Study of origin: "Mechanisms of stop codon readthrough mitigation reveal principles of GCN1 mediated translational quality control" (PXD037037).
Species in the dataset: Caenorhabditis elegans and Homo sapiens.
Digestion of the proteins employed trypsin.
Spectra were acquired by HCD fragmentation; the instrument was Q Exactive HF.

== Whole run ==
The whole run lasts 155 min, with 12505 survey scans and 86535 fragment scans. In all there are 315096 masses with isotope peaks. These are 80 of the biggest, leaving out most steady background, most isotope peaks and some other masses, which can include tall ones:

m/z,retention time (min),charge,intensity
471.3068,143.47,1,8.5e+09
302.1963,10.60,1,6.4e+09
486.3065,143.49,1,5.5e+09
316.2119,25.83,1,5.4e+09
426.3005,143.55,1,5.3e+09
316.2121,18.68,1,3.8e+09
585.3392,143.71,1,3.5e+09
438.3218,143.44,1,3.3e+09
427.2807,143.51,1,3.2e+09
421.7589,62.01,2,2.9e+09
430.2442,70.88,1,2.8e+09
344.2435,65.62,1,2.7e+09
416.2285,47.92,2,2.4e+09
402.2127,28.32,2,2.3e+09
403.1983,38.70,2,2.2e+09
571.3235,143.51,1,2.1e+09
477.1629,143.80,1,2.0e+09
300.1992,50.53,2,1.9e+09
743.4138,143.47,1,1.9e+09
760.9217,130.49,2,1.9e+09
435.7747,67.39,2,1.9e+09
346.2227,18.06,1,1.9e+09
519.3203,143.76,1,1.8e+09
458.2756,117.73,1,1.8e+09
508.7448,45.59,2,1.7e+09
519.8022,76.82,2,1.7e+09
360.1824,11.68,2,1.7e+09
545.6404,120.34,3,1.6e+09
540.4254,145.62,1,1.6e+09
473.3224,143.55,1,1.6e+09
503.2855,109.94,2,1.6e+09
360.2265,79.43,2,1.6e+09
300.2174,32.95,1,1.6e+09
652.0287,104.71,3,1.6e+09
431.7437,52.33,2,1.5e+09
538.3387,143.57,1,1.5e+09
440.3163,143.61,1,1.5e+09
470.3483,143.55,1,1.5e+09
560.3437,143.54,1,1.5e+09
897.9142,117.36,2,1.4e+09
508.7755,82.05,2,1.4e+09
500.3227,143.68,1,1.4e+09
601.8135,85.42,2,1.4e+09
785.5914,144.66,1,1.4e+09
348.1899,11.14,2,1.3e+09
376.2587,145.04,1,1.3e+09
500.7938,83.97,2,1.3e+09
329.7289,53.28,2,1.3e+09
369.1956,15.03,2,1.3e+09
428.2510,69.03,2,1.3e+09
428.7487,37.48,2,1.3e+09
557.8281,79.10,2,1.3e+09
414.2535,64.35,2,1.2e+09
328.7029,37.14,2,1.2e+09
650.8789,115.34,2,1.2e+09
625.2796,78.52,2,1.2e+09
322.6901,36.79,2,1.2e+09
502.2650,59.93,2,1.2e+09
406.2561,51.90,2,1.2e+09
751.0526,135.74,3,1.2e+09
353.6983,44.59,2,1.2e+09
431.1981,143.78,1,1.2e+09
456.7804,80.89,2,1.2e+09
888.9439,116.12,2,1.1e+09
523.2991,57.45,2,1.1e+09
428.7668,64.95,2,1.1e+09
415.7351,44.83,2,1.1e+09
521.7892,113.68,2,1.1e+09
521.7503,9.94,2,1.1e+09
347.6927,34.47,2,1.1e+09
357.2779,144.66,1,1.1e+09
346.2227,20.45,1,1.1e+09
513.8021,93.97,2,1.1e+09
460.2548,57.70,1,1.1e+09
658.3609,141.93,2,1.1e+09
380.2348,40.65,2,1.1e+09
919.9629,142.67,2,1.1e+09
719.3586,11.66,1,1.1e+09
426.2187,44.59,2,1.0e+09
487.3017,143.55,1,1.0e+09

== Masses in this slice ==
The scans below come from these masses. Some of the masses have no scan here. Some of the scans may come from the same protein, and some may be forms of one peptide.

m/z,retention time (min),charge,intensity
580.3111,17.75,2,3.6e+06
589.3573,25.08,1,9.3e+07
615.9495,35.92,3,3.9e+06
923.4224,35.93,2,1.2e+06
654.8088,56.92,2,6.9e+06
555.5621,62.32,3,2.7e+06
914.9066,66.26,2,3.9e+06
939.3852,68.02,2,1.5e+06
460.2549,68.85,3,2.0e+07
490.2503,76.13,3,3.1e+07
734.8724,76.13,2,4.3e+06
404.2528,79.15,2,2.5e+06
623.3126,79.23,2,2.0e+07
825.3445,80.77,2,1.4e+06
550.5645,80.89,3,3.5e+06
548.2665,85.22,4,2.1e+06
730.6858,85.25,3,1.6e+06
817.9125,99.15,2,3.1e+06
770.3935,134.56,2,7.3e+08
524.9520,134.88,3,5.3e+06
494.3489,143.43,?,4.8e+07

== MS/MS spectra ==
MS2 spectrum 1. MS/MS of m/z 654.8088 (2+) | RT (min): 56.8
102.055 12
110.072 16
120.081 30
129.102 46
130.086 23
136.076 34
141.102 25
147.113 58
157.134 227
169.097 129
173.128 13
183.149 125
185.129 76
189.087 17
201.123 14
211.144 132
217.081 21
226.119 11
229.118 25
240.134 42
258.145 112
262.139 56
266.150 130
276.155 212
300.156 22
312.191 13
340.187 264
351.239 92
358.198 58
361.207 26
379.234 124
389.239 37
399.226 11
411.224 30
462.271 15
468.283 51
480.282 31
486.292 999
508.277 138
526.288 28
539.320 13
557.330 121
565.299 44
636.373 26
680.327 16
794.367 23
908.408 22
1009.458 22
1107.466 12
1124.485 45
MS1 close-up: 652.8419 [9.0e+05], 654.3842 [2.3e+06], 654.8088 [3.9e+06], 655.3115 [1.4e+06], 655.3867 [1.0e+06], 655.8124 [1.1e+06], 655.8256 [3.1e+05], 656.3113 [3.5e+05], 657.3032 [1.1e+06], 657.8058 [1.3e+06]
Top candidate: ALDTNNDGFVDK
Est. probability: 0.99
Other contenders: none found
Protein: EF-hand domain-containing protein (calu-2, Q9TYS8)
Explained peaks: immonium F at 120.081, y1-H2O at 129.102, y1-NH3 at 130.086, y1 at 147.113, a2 at 157.134, b2 at 185.129, y2 at 262.139, b3 at 300.156, y3 at 361.207, y4 at 508.277, y5 at 565.299, y6 at 680.327, y7 at 794.367, y8 at 908.408, y9 at 1009.458, y10-NH3 at 1107.466, y10 at 1124.485

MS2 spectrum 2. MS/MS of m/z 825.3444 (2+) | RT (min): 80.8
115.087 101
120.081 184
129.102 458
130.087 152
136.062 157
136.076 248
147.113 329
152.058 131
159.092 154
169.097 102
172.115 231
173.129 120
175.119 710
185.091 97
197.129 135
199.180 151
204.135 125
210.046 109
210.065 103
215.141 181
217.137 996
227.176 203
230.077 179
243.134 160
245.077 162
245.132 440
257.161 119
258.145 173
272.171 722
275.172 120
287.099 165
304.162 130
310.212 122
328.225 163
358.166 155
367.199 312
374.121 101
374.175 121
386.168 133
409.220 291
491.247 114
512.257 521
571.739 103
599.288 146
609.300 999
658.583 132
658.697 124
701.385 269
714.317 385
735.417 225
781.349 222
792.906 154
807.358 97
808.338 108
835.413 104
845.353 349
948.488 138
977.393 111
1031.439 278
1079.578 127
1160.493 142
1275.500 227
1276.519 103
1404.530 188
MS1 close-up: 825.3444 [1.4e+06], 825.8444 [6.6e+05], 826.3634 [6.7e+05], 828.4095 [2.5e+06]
Top candidate: MLEDEWMSDHAER selected as M+1
Est. probability: 0.99
Other contenders: none found
Protein: Odorant response abnormal protein 4 (odr-4, Q8I7F8)
Explained peaks: immonium W at 159.092, y1 at 175.119, a2 at 217.137, b2 at 245.132, y2 at 304.162, internal-EDE at 374.121, b3 at 374.175, y4 at 512.257, y9-H2O++ at 571.739, y6 at 714.317, y7 at 845.353, y8 at 1031.439, y10 at 1275.500

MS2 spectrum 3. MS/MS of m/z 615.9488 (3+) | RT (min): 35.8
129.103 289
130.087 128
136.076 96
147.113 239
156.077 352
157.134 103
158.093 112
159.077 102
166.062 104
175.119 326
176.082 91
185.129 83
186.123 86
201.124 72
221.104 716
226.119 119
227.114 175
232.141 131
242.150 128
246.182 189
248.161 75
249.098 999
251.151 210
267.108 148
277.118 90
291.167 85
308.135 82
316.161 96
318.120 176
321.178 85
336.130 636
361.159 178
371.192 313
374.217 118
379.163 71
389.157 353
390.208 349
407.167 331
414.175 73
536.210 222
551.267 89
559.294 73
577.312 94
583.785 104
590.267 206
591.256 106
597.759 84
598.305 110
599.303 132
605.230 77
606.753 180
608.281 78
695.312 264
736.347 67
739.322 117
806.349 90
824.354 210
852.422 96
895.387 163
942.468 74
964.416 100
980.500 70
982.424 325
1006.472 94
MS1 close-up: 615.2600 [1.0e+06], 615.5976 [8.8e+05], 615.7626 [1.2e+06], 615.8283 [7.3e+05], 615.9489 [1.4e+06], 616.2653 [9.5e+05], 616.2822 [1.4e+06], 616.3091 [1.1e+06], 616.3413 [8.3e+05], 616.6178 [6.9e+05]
Top candidate: C[+57.0215]PVHSSALEENATESSK
Est. probability: 0.90
Other contenders: none found
Protein: Odorant response abnormal protein 4 (odr-4, Q8I7F8)
Explained peaks: y1-H2O at 129.103, y1-NH3 at 130.087, y1 at 147.113, y3 at 321.178, b7-H2O++ at 361.159, y5 at 551.267, y7 at 736.347, b7 at 739.322

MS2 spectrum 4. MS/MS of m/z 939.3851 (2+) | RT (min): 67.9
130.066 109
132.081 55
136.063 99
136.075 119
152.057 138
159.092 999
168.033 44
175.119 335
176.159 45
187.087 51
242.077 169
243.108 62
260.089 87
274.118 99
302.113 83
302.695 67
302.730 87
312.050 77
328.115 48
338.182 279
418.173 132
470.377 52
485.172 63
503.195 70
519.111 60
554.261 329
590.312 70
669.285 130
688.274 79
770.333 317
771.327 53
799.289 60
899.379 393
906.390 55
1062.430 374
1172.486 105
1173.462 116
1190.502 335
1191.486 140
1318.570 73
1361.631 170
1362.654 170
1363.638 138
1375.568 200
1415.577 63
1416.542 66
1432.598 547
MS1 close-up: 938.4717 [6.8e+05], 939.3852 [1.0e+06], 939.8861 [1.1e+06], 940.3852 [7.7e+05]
Top candidate: GSDWGGQQYETDSEYR
Est. probability: 0.99
Other contenders: none found
Protein: Brix domain-containing protein ZK795.3 (ZK795.3, O62518)
Explained peaks: immonium Y at 136.075, immonium W at 159.092, y1 at 175.119, b3-H2O at 242.077, internal-GGQ at 243.108, b3 at 260.089, internal-DW-CO at 274.118, internal-DW at 302.113, y2 at 338.182, b5-H2O at 485.172, b5 at 503.195, y4 at 554.261, y5 at 669.285, b7 at 688.274, y6 at 770.333, b8-NH3 at 799.289, y7 at 899.379, y8 at 1062.430, y9-H2O at 1172.486, y9-NH3 at 1173.462, y9 at 1190.502, b11-H2O at 1191.486, y10 at 1318.570, y11 at 1375.568, y12-NH3 at 1415.577, y12 at 1432.598

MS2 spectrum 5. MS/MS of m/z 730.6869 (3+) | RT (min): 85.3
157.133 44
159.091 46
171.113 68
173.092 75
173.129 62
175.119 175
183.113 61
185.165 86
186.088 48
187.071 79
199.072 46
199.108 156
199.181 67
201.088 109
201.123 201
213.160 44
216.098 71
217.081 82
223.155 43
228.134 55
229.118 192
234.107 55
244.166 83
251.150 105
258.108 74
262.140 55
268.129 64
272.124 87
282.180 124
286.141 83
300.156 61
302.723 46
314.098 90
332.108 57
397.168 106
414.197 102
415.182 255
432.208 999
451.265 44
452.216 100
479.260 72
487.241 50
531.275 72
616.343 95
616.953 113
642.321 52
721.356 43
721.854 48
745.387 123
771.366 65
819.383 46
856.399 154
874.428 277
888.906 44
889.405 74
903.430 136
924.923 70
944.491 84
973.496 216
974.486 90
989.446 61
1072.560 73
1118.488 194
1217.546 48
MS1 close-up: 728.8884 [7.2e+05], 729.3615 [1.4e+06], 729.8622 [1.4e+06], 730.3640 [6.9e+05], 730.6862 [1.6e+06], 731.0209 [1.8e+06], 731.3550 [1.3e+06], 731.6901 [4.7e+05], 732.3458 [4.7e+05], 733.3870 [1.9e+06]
Top candidate: VELHYESMEVVEEERSPK
Est. probability: 0.99
Other contenders: none found
Protein: Odorant response abnormal protein 4 (odr-4, Q8I7F8)
Explained peaks: a2 at 201.123, b2 at 229.118, y2 at 244.166, y5-NH3++ at 300.156, a4 at 451.265, b4 at 479.260, y8++ at 487.241, y5 at 616.343, y15+++ at 616.953, b5 at 642.321, y6 at 745.387, b6 at 771.366, y14++ at 856.399, y7 at 874.428, y15++ at 924.923, y8 at 973.496, b8 at 989.446, y9 at 1072.560, b9 at 1118.488, b10 at 1217.546

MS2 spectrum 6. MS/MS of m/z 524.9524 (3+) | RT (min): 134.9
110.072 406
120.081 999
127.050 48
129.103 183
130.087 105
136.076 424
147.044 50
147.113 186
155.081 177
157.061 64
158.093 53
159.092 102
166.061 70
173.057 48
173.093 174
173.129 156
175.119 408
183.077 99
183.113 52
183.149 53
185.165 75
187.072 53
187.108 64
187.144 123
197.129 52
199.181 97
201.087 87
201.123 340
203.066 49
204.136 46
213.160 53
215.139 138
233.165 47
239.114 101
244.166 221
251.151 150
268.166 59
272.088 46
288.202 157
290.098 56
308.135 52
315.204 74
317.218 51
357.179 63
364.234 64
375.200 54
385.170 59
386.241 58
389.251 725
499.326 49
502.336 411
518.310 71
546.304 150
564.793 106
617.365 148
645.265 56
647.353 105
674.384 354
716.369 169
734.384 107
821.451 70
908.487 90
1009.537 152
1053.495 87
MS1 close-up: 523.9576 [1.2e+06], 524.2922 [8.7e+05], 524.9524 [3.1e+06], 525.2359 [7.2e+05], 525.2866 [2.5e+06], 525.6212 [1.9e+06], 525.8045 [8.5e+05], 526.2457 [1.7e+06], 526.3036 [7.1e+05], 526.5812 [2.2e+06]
Top candidate: EAIIHTSFGDITIR
Est. probability: 0.99
Other contenders: none found
Protein: peptidylprolyl isomerase (cyn-15, Q9U1Q3)
Explained peaks: immonium H at 110.072, immonium F at 120.081, y1-NH3 at 158.093, internal-GD at 173.057, a2 at 173.093, y1 at 175.119, b2-H2O at 183.077, internal-IT-CO at 187.144, internal-IT-H2O at 197.129, b2 at 201.087, internal-IT at 215.139, internal-HT at 239.114, internal-IH at 251.151, y2 at 288.202, internal-IIH at 364.234, y3 at 389.251, y4 at 502.336, b5-H2O at 546.304, y10-H2O++ at 564.793, y5 at 617.365, b6-H2O at 647.353, y6 at 674.384, b7-H2O at 734.384, y7 at 821.451, y8 at 908.487, y9 at 1009.537, b10-H2O at 1053.495

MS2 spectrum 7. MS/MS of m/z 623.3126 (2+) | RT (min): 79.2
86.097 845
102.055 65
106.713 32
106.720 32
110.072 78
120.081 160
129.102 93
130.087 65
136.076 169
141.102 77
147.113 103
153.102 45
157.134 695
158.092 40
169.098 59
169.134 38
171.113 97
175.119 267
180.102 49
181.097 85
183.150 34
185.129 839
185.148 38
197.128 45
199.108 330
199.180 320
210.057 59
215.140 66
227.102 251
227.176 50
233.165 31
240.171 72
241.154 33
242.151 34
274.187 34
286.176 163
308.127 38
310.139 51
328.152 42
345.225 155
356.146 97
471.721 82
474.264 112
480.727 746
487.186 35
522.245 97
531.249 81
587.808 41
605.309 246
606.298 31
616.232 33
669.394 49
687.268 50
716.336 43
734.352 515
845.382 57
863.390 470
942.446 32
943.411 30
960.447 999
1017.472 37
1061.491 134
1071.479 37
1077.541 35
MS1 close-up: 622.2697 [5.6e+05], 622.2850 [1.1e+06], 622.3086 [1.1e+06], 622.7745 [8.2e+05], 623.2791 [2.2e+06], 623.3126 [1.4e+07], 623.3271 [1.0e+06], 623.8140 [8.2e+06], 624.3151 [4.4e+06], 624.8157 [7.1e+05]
Top candidate: ALTPEEMEAVR
Est. probability: 0.99
Other contenders: none found
Protein: Odorant response abnormal protein 4 (odr-4, Q8I7F8)
Explained peaks: immonium L/I at 86.097, immonium E at 102.055, a2 at 157.134, y1-NH3 at 158.092, internal-AV at 171.113, y1 at 175.119, internal-TP-H2O at 181.097, b2 at 185.129, internal-LT-H2O at 197.128, internal-TP at 199.108, internal-LT at 215.140, internal-PE at 227.102, y2 at 274.187, b3 at 286.176, internal-TPE-H2O at 310.139, internal-TPE at 328.152, y3 at 345.225, internal-PEE at 356.146, y8-H2O++ at 471.721, y4 at 474.264, y8++ at 480.727, internal-PEEM at 487.186, y9-H2O++ at 522.245, y9++ at 531.249, y5 at 605.309, internal-PEEME at 616.232, internal-PEEMEA at 687.268, y6-H2O at 716.336, y6 at 734.352, y7-H2O at 845.382, y7 at 863.390, y8-NH3 at 943.411, y8 at 960.447, y9 at 1061.491

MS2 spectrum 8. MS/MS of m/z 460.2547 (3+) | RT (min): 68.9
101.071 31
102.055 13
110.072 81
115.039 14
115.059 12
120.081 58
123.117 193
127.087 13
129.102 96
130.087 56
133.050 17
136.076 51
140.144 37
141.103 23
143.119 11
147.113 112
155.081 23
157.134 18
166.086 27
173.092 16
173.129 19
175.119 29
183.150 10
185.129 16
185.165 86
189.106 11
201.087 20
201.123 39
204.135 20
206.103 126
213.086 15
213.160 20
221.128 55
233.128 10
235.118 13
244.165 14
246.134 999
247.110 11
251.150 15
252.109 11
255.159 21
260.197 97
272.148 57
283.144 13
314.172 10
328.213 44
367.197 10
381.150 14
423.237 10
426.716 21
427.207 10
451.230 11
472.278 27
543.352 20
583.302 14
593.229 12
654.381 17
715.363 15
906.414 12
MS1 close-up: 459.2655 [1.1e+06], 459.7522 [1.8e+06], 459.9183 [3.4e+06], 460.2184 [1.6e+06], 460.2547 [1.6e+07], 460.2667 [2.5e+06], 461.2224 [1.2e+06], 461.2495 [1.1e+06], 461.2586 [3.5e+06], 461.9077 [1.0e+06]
Top candidate: VLAELHNEPDLK selected as M+1
Est. probability: 0.99
Other contenders: none found
Protein: CCR4-NOT transcription complex subunit let-711 (let-711, Q20937)
Explained peaks: immonium E at 102.055, immonium H at 110.072, y1-H2O at 129.102, y1-NH3 at 130.087, y1 at 147.113, a2 at 185.165, b2 at 213.160, y2 at 260.197, y7++ at 426.716, y4 at 472.278, y10++ at 583.302, y6 at 715.363

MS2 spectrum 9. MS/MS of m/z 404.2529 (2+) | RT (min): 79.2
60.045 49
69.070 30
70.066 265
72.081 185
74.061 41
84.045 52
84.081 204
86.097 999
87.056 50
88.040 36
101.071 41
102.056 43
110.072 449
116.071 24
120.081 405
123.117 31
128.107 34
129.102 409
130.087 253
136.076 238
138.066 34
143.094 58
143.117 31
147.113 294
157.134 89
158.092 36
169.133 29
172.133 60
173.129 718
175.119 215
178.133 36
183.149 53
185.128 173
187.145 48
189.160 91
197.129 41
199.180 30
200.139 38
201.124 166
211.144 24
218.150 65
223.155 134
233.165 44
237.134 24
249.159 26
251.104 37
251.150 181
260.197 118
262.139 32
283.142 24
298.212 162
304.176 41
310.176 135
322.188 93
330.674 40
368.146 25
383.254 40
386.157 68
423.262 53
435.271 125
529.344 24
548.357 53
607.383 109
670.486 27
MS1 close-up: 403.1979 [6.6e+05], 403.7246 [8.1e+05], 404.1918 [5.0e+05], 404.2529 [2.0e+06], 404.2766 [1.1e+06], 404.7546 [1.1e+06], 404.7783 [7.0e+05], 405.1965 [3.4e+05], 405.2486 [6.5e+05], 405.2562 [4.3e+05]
Top candidate: SIAILYK
Est. probability: 0.90
Other contenders: none found
Protein: CCR4-NOT transcription complex subunit let-711 (let-711, Q20937)
Explained peaks: a1 at 60.045, immonium K-NH3 at 84.081, immonium L/I at 86.097, y1-H2O at 129.102, y1-NH3 at 130.087, immonium Y at 136.076, y1 at 147.113, a2 at 173.129, b2 at 201.124, internal-IAI at 298.212, y2 at 310.176, y3 at 423.262, y5 at 607.383

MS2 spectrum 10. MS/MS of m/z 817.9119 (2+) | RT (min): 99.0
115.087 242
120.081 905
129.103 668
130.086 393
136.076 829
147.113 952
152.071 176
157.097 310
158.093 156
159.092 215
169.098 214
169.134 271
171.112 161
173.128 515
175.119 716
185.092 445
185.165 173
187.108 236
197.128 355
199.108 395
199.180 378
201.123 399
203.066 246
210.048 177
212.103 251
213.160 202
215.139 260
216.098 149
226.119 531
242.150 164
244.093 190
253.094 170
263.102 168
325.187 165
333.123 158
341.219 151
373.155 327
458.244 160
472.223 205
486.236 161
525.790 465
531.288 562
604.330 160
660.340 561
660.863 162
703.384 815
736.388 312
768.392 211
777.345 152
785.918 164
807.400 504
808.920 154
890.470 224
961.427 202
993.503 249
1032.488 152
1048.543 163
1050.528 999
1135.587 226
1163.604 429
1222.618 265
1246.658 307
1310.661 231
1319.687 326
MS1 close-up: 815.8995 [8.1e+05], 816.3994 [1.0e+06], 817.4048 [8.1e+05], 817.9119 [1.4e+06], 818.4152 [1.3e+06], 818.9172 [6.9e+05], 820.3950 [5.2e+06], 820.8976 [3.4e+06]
Top candidate: VPQM[+15.9949]IGSVFEPTSAR
Est. probability: 0.90
Other contenders: none found
Protein: Matrix non-peptidase homolog 1 (mnp-1, P46557)
Explained peaks: immonium F at 120.081, y1-NH3 at 158.093, a2 at 169.134, y1 at 175.119, b2 at 197.128, b3 at 325.187, internal-PQM[+15.9949] at 373.155, b4 at 472.223, internal-PQM[+15.9949]I at 486.236, y5 at 531.288, y6 at 660.340, precursor-CH4SO++ at 785.918, y7 at 807.400, precursor-H2O++ at 808.920, y9 at 993.503, y10 at 1050.528, y11 at 1163.604

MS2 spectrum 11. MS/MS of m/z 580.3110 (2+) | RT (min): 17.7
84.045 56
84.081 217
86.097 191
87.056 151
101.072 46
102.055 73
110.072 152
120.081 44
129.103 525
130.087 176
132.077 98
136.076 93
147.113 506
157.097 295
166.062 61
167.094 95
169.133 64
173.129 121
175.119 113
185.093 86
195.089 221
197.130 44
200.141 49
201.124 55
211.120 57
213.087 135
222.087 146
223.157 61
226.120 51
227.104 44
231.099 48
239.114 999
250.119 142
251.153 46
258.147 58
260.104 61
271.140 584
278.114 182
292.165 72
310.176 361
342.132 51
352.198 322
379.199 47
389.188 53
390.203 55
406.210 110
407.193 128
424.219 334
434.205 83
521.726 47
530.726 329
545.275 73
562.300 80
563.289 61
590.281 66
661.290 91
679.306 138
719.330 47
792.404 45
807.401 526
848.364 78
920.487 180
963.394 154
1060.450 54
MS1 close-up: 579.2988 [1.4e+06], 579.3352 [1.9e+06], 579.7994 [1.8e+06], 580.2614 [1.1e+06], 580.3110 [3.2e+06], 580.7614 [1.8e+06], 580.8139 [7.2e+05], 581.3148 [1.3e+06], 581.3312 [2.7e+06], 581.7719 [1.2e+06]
Top candidate: no peptide assigned

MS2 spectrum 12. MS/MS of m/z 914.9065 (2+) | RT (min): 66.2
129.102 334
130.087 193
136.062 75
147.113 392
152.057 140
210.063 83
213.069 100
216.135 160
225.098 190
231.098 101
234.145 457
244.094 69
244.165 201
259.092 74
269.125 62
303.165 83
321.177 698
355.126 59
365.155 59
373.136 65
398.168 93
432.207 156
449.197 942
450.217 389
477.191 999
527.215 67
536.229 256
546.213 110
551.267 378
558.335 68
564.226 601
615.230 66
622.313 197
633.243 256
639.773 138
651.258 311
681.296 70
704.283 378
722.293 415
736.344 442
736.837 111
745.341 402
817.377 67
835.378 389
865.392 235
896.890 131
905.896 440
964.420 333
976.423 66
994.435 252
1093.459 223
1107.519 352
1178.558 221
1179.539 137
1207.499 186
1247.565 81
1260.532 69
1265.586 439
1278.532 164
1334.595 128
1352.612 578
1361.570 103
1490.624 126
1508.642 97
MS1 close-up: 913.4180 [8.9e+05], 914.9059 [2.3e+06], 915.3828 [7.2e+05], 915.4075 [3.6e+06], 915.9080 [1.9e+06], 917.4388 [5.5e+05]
Against scan 3, the neutral mass is about 17.03 Da lighter. Shared peaks include scan 3's y1, y3, y5 and y7. Moved by the same mass: scan 3's b7 to 722.293.
Top candidate: C[+39.9949]PVHSSALEENATESSK
Est. probability: 0.70
Other contenders: none found
Protein: Odorant response abnormal protein 4 (odr-4, Q8I7F8), if the peptide is right
Explained peaks: y1-H2O at 129.102, y1-NH3 at 130.087, y1 at 147.113, a2 at 213.069, y2-H2O at 216.135, internal-HS at 225.098, internal-TE at 231.098, y2 at 234.145, internal-EN at 244.094, internal-EE at 259.092, y3-H2O at 303.165, y3 at 321.177, internal-EEN-H2O at 355.126, internal-EEN at 373.136, y4-H2O at 432.207, a4 at 449.197, y4 at 450.217, b4 at 477.191, a5 at 536.229, b5-H2O at 546.213, y5 at 551.267, b5 at 564.226, y6 at 622.313, b6-H2O at 633.243, b12++ at 639.773, b6 at 651.258, b13-H2O++ at 681.296, b7-H2O at 704.283, b7 at 722.293, y7 at 736.344, y14-NH3++ at 736.837, y14++ at 745.341, b8-H2O at 817.377, b8 at 835.378, y8 at 865.392, precursor-H2O++ at 905.896, b9 at 964.420, y9-H2O at 976.423, y9 at 994.435, b10 at 1093.459, y10 at 1107.519, y11 at 1178.558, b11 at 1207.499, y12-H2O at 1247.565, b12-H2O at 1260.532, y12 at 1265.586, b12 at 1278.532, y13-H2O at 1334.595, y13 at 1352.612, b13-H2O at 1361.570, b14-H2O at 1490.624, b14 at 1508.642

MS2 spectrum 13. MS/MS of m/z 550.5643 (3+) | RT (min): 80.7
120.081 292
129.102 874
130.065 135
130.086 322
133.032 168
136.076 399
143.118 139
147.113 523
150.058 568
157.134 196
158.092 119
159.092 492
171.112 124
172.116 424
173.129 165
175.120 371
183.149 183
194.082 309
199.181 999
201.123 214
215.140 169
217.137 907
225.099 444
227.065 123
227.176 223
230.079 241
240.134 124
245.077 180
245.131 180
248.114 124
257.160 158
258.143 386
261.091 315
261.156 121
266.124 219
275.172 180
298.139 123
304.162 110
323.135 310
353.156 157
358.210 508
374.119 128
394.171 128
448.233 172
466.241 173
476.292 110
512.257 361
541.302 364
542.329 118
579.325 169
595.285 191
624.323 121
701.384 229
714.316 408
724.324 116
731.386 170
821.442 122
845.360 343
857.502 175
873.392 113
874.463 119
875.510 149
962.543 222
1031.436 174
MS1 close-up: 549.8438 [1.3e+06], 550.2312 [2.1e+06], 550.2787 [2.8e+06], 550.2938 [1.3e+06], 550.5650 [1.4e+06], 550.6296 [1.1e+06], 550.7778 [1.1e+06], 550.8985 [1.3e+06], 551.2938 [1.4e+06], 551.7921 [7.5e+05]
Top candidate: MLEDEWMSDHAER selected as M+1
Est. probability: 0.99
Other contenders: none found
Protein: Odorant response abnormal protein 4 (odr-4, Q8I7F8)
Explained peaks: y1-NH3 at 158.092, immonium W at 159.092, y1 at 175.120, a2 at 217.137, b2 at 245.131, y2 at 304.162, internal-EDE at 374.119, y4 at 512.257, y6 at 714.316, y7 at 845.360, y8 at 1031.436

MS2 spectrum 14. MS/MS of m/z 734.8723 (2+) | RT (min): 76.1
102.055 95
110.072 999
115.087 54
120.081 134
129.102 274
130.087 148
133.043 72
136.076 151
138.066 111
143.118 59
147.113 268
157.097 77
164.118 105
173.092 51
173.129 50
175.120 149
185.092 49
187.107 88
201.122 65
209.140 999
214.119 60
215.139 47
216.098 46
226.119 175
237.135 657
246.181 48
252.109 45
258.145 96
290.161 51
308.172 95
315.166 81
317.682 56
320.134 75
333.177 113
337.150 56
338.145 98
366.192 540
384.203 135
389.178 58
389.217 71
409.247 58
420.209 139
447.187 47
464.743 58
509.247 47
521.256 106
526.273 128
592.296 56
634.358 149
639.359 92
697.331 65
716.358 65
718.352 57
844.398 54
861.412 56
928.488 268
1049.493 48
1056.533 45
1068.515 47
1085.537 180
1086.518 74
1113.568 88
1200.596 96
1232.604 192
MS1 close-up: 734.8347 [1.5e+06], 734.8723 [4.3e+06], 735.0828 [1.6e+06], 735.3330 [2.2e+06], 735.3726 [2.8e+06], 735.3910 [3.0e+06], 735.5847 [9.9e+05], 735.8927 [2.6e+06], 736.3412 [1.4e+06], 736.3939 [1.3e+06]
Top candidate: HVFPSFDLHNQK
Est. probability: 0.99
Other contenders: none found
Protein: Matrix non-peptidase homolog 1 (mnp-1, P46557)
Explained peaks: immonium H at 110.072, immonium F at 120.081, y1-H2O at 129.102, y1-NH3 at 130.087, y1 at 147.113, internal-PS at 185.092, a2 at 209.140, b2 at 237.135, internal-HN at 252.109, y2-NH3 at 258.145, b3-H2O at 366.192, b3 at 384.203, y3 at 389.217, internal-PSFD at 447.187, y4-NH3 at 509.247, y4 at 526.273, y5 at 639.359, internal-PSFDLH at 697.331, y9-NH3 at 1068.515, y9 at 1085.537, y10 at 1232.604
Looks chimeric with: GVLSGGAPLNAETQR, 2+, precursor 735.39. Ions: b2 at 157.097, y1 at 175.120, y6 at 718.352, y8 at 928.488, y11 at 1113.568, y12 at 1200.596

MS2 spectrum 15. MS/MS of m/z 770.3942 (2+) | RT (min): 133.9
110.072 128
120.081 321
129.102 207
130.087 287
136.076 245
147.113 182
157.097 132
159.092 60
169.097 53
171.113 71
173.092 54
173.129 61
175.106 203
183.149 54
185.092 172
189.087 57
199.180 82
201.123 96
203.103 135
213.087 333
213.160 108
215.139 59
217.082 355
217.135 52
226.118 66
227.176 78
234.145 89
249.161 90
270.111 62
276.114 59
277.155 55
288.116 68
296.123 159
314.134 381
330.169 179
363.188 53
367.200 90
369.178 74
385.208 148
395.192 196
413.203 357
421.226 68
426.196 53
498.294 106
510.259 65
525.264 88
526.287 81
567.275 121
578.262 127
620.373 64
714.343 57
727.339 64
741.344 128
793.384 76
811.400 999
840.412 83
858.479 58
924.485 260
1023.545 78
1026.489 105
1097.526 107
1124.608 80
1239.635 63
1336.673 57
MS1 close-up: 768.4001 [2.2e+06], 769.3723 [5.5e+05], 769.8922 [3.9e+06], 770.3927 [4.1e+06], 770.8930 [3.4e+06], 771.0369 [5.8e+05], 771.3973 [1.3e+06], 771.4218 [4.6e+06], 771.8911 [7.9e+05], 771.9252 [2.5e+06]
Top candidate: SEILAWVSESYQK
Est. probability: 0.90
Other contenders: none found
Protein: EF-hand domain-containing protein (calu-2, Q9TYS8)
Explained peaks: y1-H2O at 129.102, y1-NH3 at 130.087, immonium Y at 136.076, y1 at 147.113, immonium W at 159.092, a2 at 189.087, b2 at 217.082, b3 at 330.169, y4 at 525.264, y6 at 741.344, y7 at 840.412, y8 at 1026.489, y9 at 1097.526
Looks chimeric with: TTPDTVIPFGFESK, 2+, precursor 769.89. Ions: b2 at 203.103, y2 at 234.145, y3 at 363.188, y4 at 510.259, y5 at 567.275, y6 at 714.343, y7 at 811.400, y8 at 924.485, y9 at 1023.545, y11 at 1239.635, y12 at 1336.673

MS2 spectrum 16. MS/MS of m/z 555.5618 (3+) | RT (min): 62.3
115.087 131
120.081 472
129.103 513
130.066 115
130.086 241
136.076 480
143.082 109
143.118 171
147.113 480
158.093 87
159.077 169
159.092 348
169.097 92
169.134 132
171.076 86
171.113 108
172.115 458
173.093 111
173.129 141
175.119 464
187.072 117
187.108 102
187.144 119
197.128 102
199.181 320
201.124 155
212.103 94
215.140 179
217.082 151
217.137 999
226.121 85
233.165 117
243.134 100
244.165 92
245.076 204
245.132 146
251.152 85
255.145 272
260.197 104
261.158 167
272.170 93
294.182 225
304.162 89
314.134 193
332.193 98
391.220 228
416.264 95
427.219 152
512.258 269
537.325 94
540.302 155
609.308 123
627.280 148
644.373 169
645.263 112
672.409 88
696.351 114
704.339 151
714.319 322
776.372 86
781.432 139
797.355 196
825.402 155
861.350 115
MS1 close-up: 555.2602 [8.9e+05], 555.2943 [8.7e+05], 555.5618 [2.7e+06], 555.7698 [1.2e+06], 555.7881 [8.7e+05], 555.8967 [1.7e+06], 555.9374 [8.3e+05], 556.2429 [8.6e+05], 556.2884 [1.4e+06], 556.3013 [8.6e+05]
Top candidate: MLEDEWM[+15.9949]SDHAER
Est. probability: 0.99
Other contenders: none found
Protein: Odorant response abnormal protein 4 (odr-4, Q8I7F8)
Explained peaks: y1-NH3 at 158.093, immonium W at 159.092, y1 at 175.119, a2 at 217.137, b2 at 245.132, y2 at 304.162, y4 at 512.258, y5 at 627.280, y6 at 714.319, y7-CH4SO at 797.355, y7 at 861.350

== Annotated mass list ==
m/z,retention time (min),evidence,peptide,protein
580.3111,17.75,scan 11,unknown,-
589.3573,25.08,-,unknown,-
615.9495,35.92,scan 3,C[+57.0215]PVHSSALEENATESSK,odr-4
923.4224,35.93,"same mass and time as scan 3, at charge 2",C[+57.0215]PVHSSALEENATESSK,odr-4
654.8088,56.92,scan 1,ALDTNNDGFVDK,calu-2
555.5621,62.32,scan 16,MLEDEWM[+15.9949]SDHAER,odr-4
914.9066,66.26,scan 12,C[+39.9949]PVHSSALEENATESSK (uncertain),"odr-4, if the peptide is right"
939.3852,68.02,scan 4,GSDWGGQQYETDSEYR,ZK795.3
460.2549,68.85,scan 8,VLAELHNEPDLK selected as M+1,let-711
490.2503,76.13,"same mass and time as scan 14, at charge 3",HVFPSFDLHNQK,mnp-1
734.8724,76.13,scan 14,HVFPSFDLHNQK,mnp-1
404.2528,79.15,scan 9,SIAILYK,let-711
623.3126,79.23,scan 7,ALTPEEMEAVR,odr-4
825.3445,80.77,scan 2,MLEDEWMSDHAER selected as M+1,odr-4
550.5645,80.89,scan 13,MLEDEWMSDHAER selected as M+1,odr-4
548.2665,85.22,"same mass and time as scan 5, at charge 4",VELHYESMEVVEEERSPK,odr-4
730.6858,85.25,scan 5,VELHYESMEVVEEERSPK,odr-4
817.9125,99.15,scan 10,VPQM[+15.9949]IGSVFEPTSAR,mnp-1
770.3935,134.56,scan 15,SEILAWVSESYQK,calu-2
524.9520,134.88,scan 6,EAIIHTSFGDITIR,cyn-15
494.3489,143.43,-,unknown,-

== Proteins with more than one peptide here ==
- Scans 1 and 15: 2 peptides of EF-hand domain-containing protein (calu-2, Q9TYS8). These scans cover residues 56-80 of its 286 residues.
- Scans 2, 3, 5, 7, 13 and 16: 4 peptides of Odorant response abnormal protein 4 (odr-4, Q8I7F8). These scans cover residues 85-114, 341-358 and 419-429 of its 475 residues. Scan 12 may belong here too.
- Scans 8 and 9: 2 peptides of CCR4-NOT transcription complex subunit let-711 (let-711, Q20937). These scans cover residues 1451-1462 and 2332-2338 of its 2641 residues.
- Scans 10 and 14: 2 peptides of Matrix non-peptidase homolog 1 (mnp-1, P46557). These scans cover residues 291-317 of its 781 residues.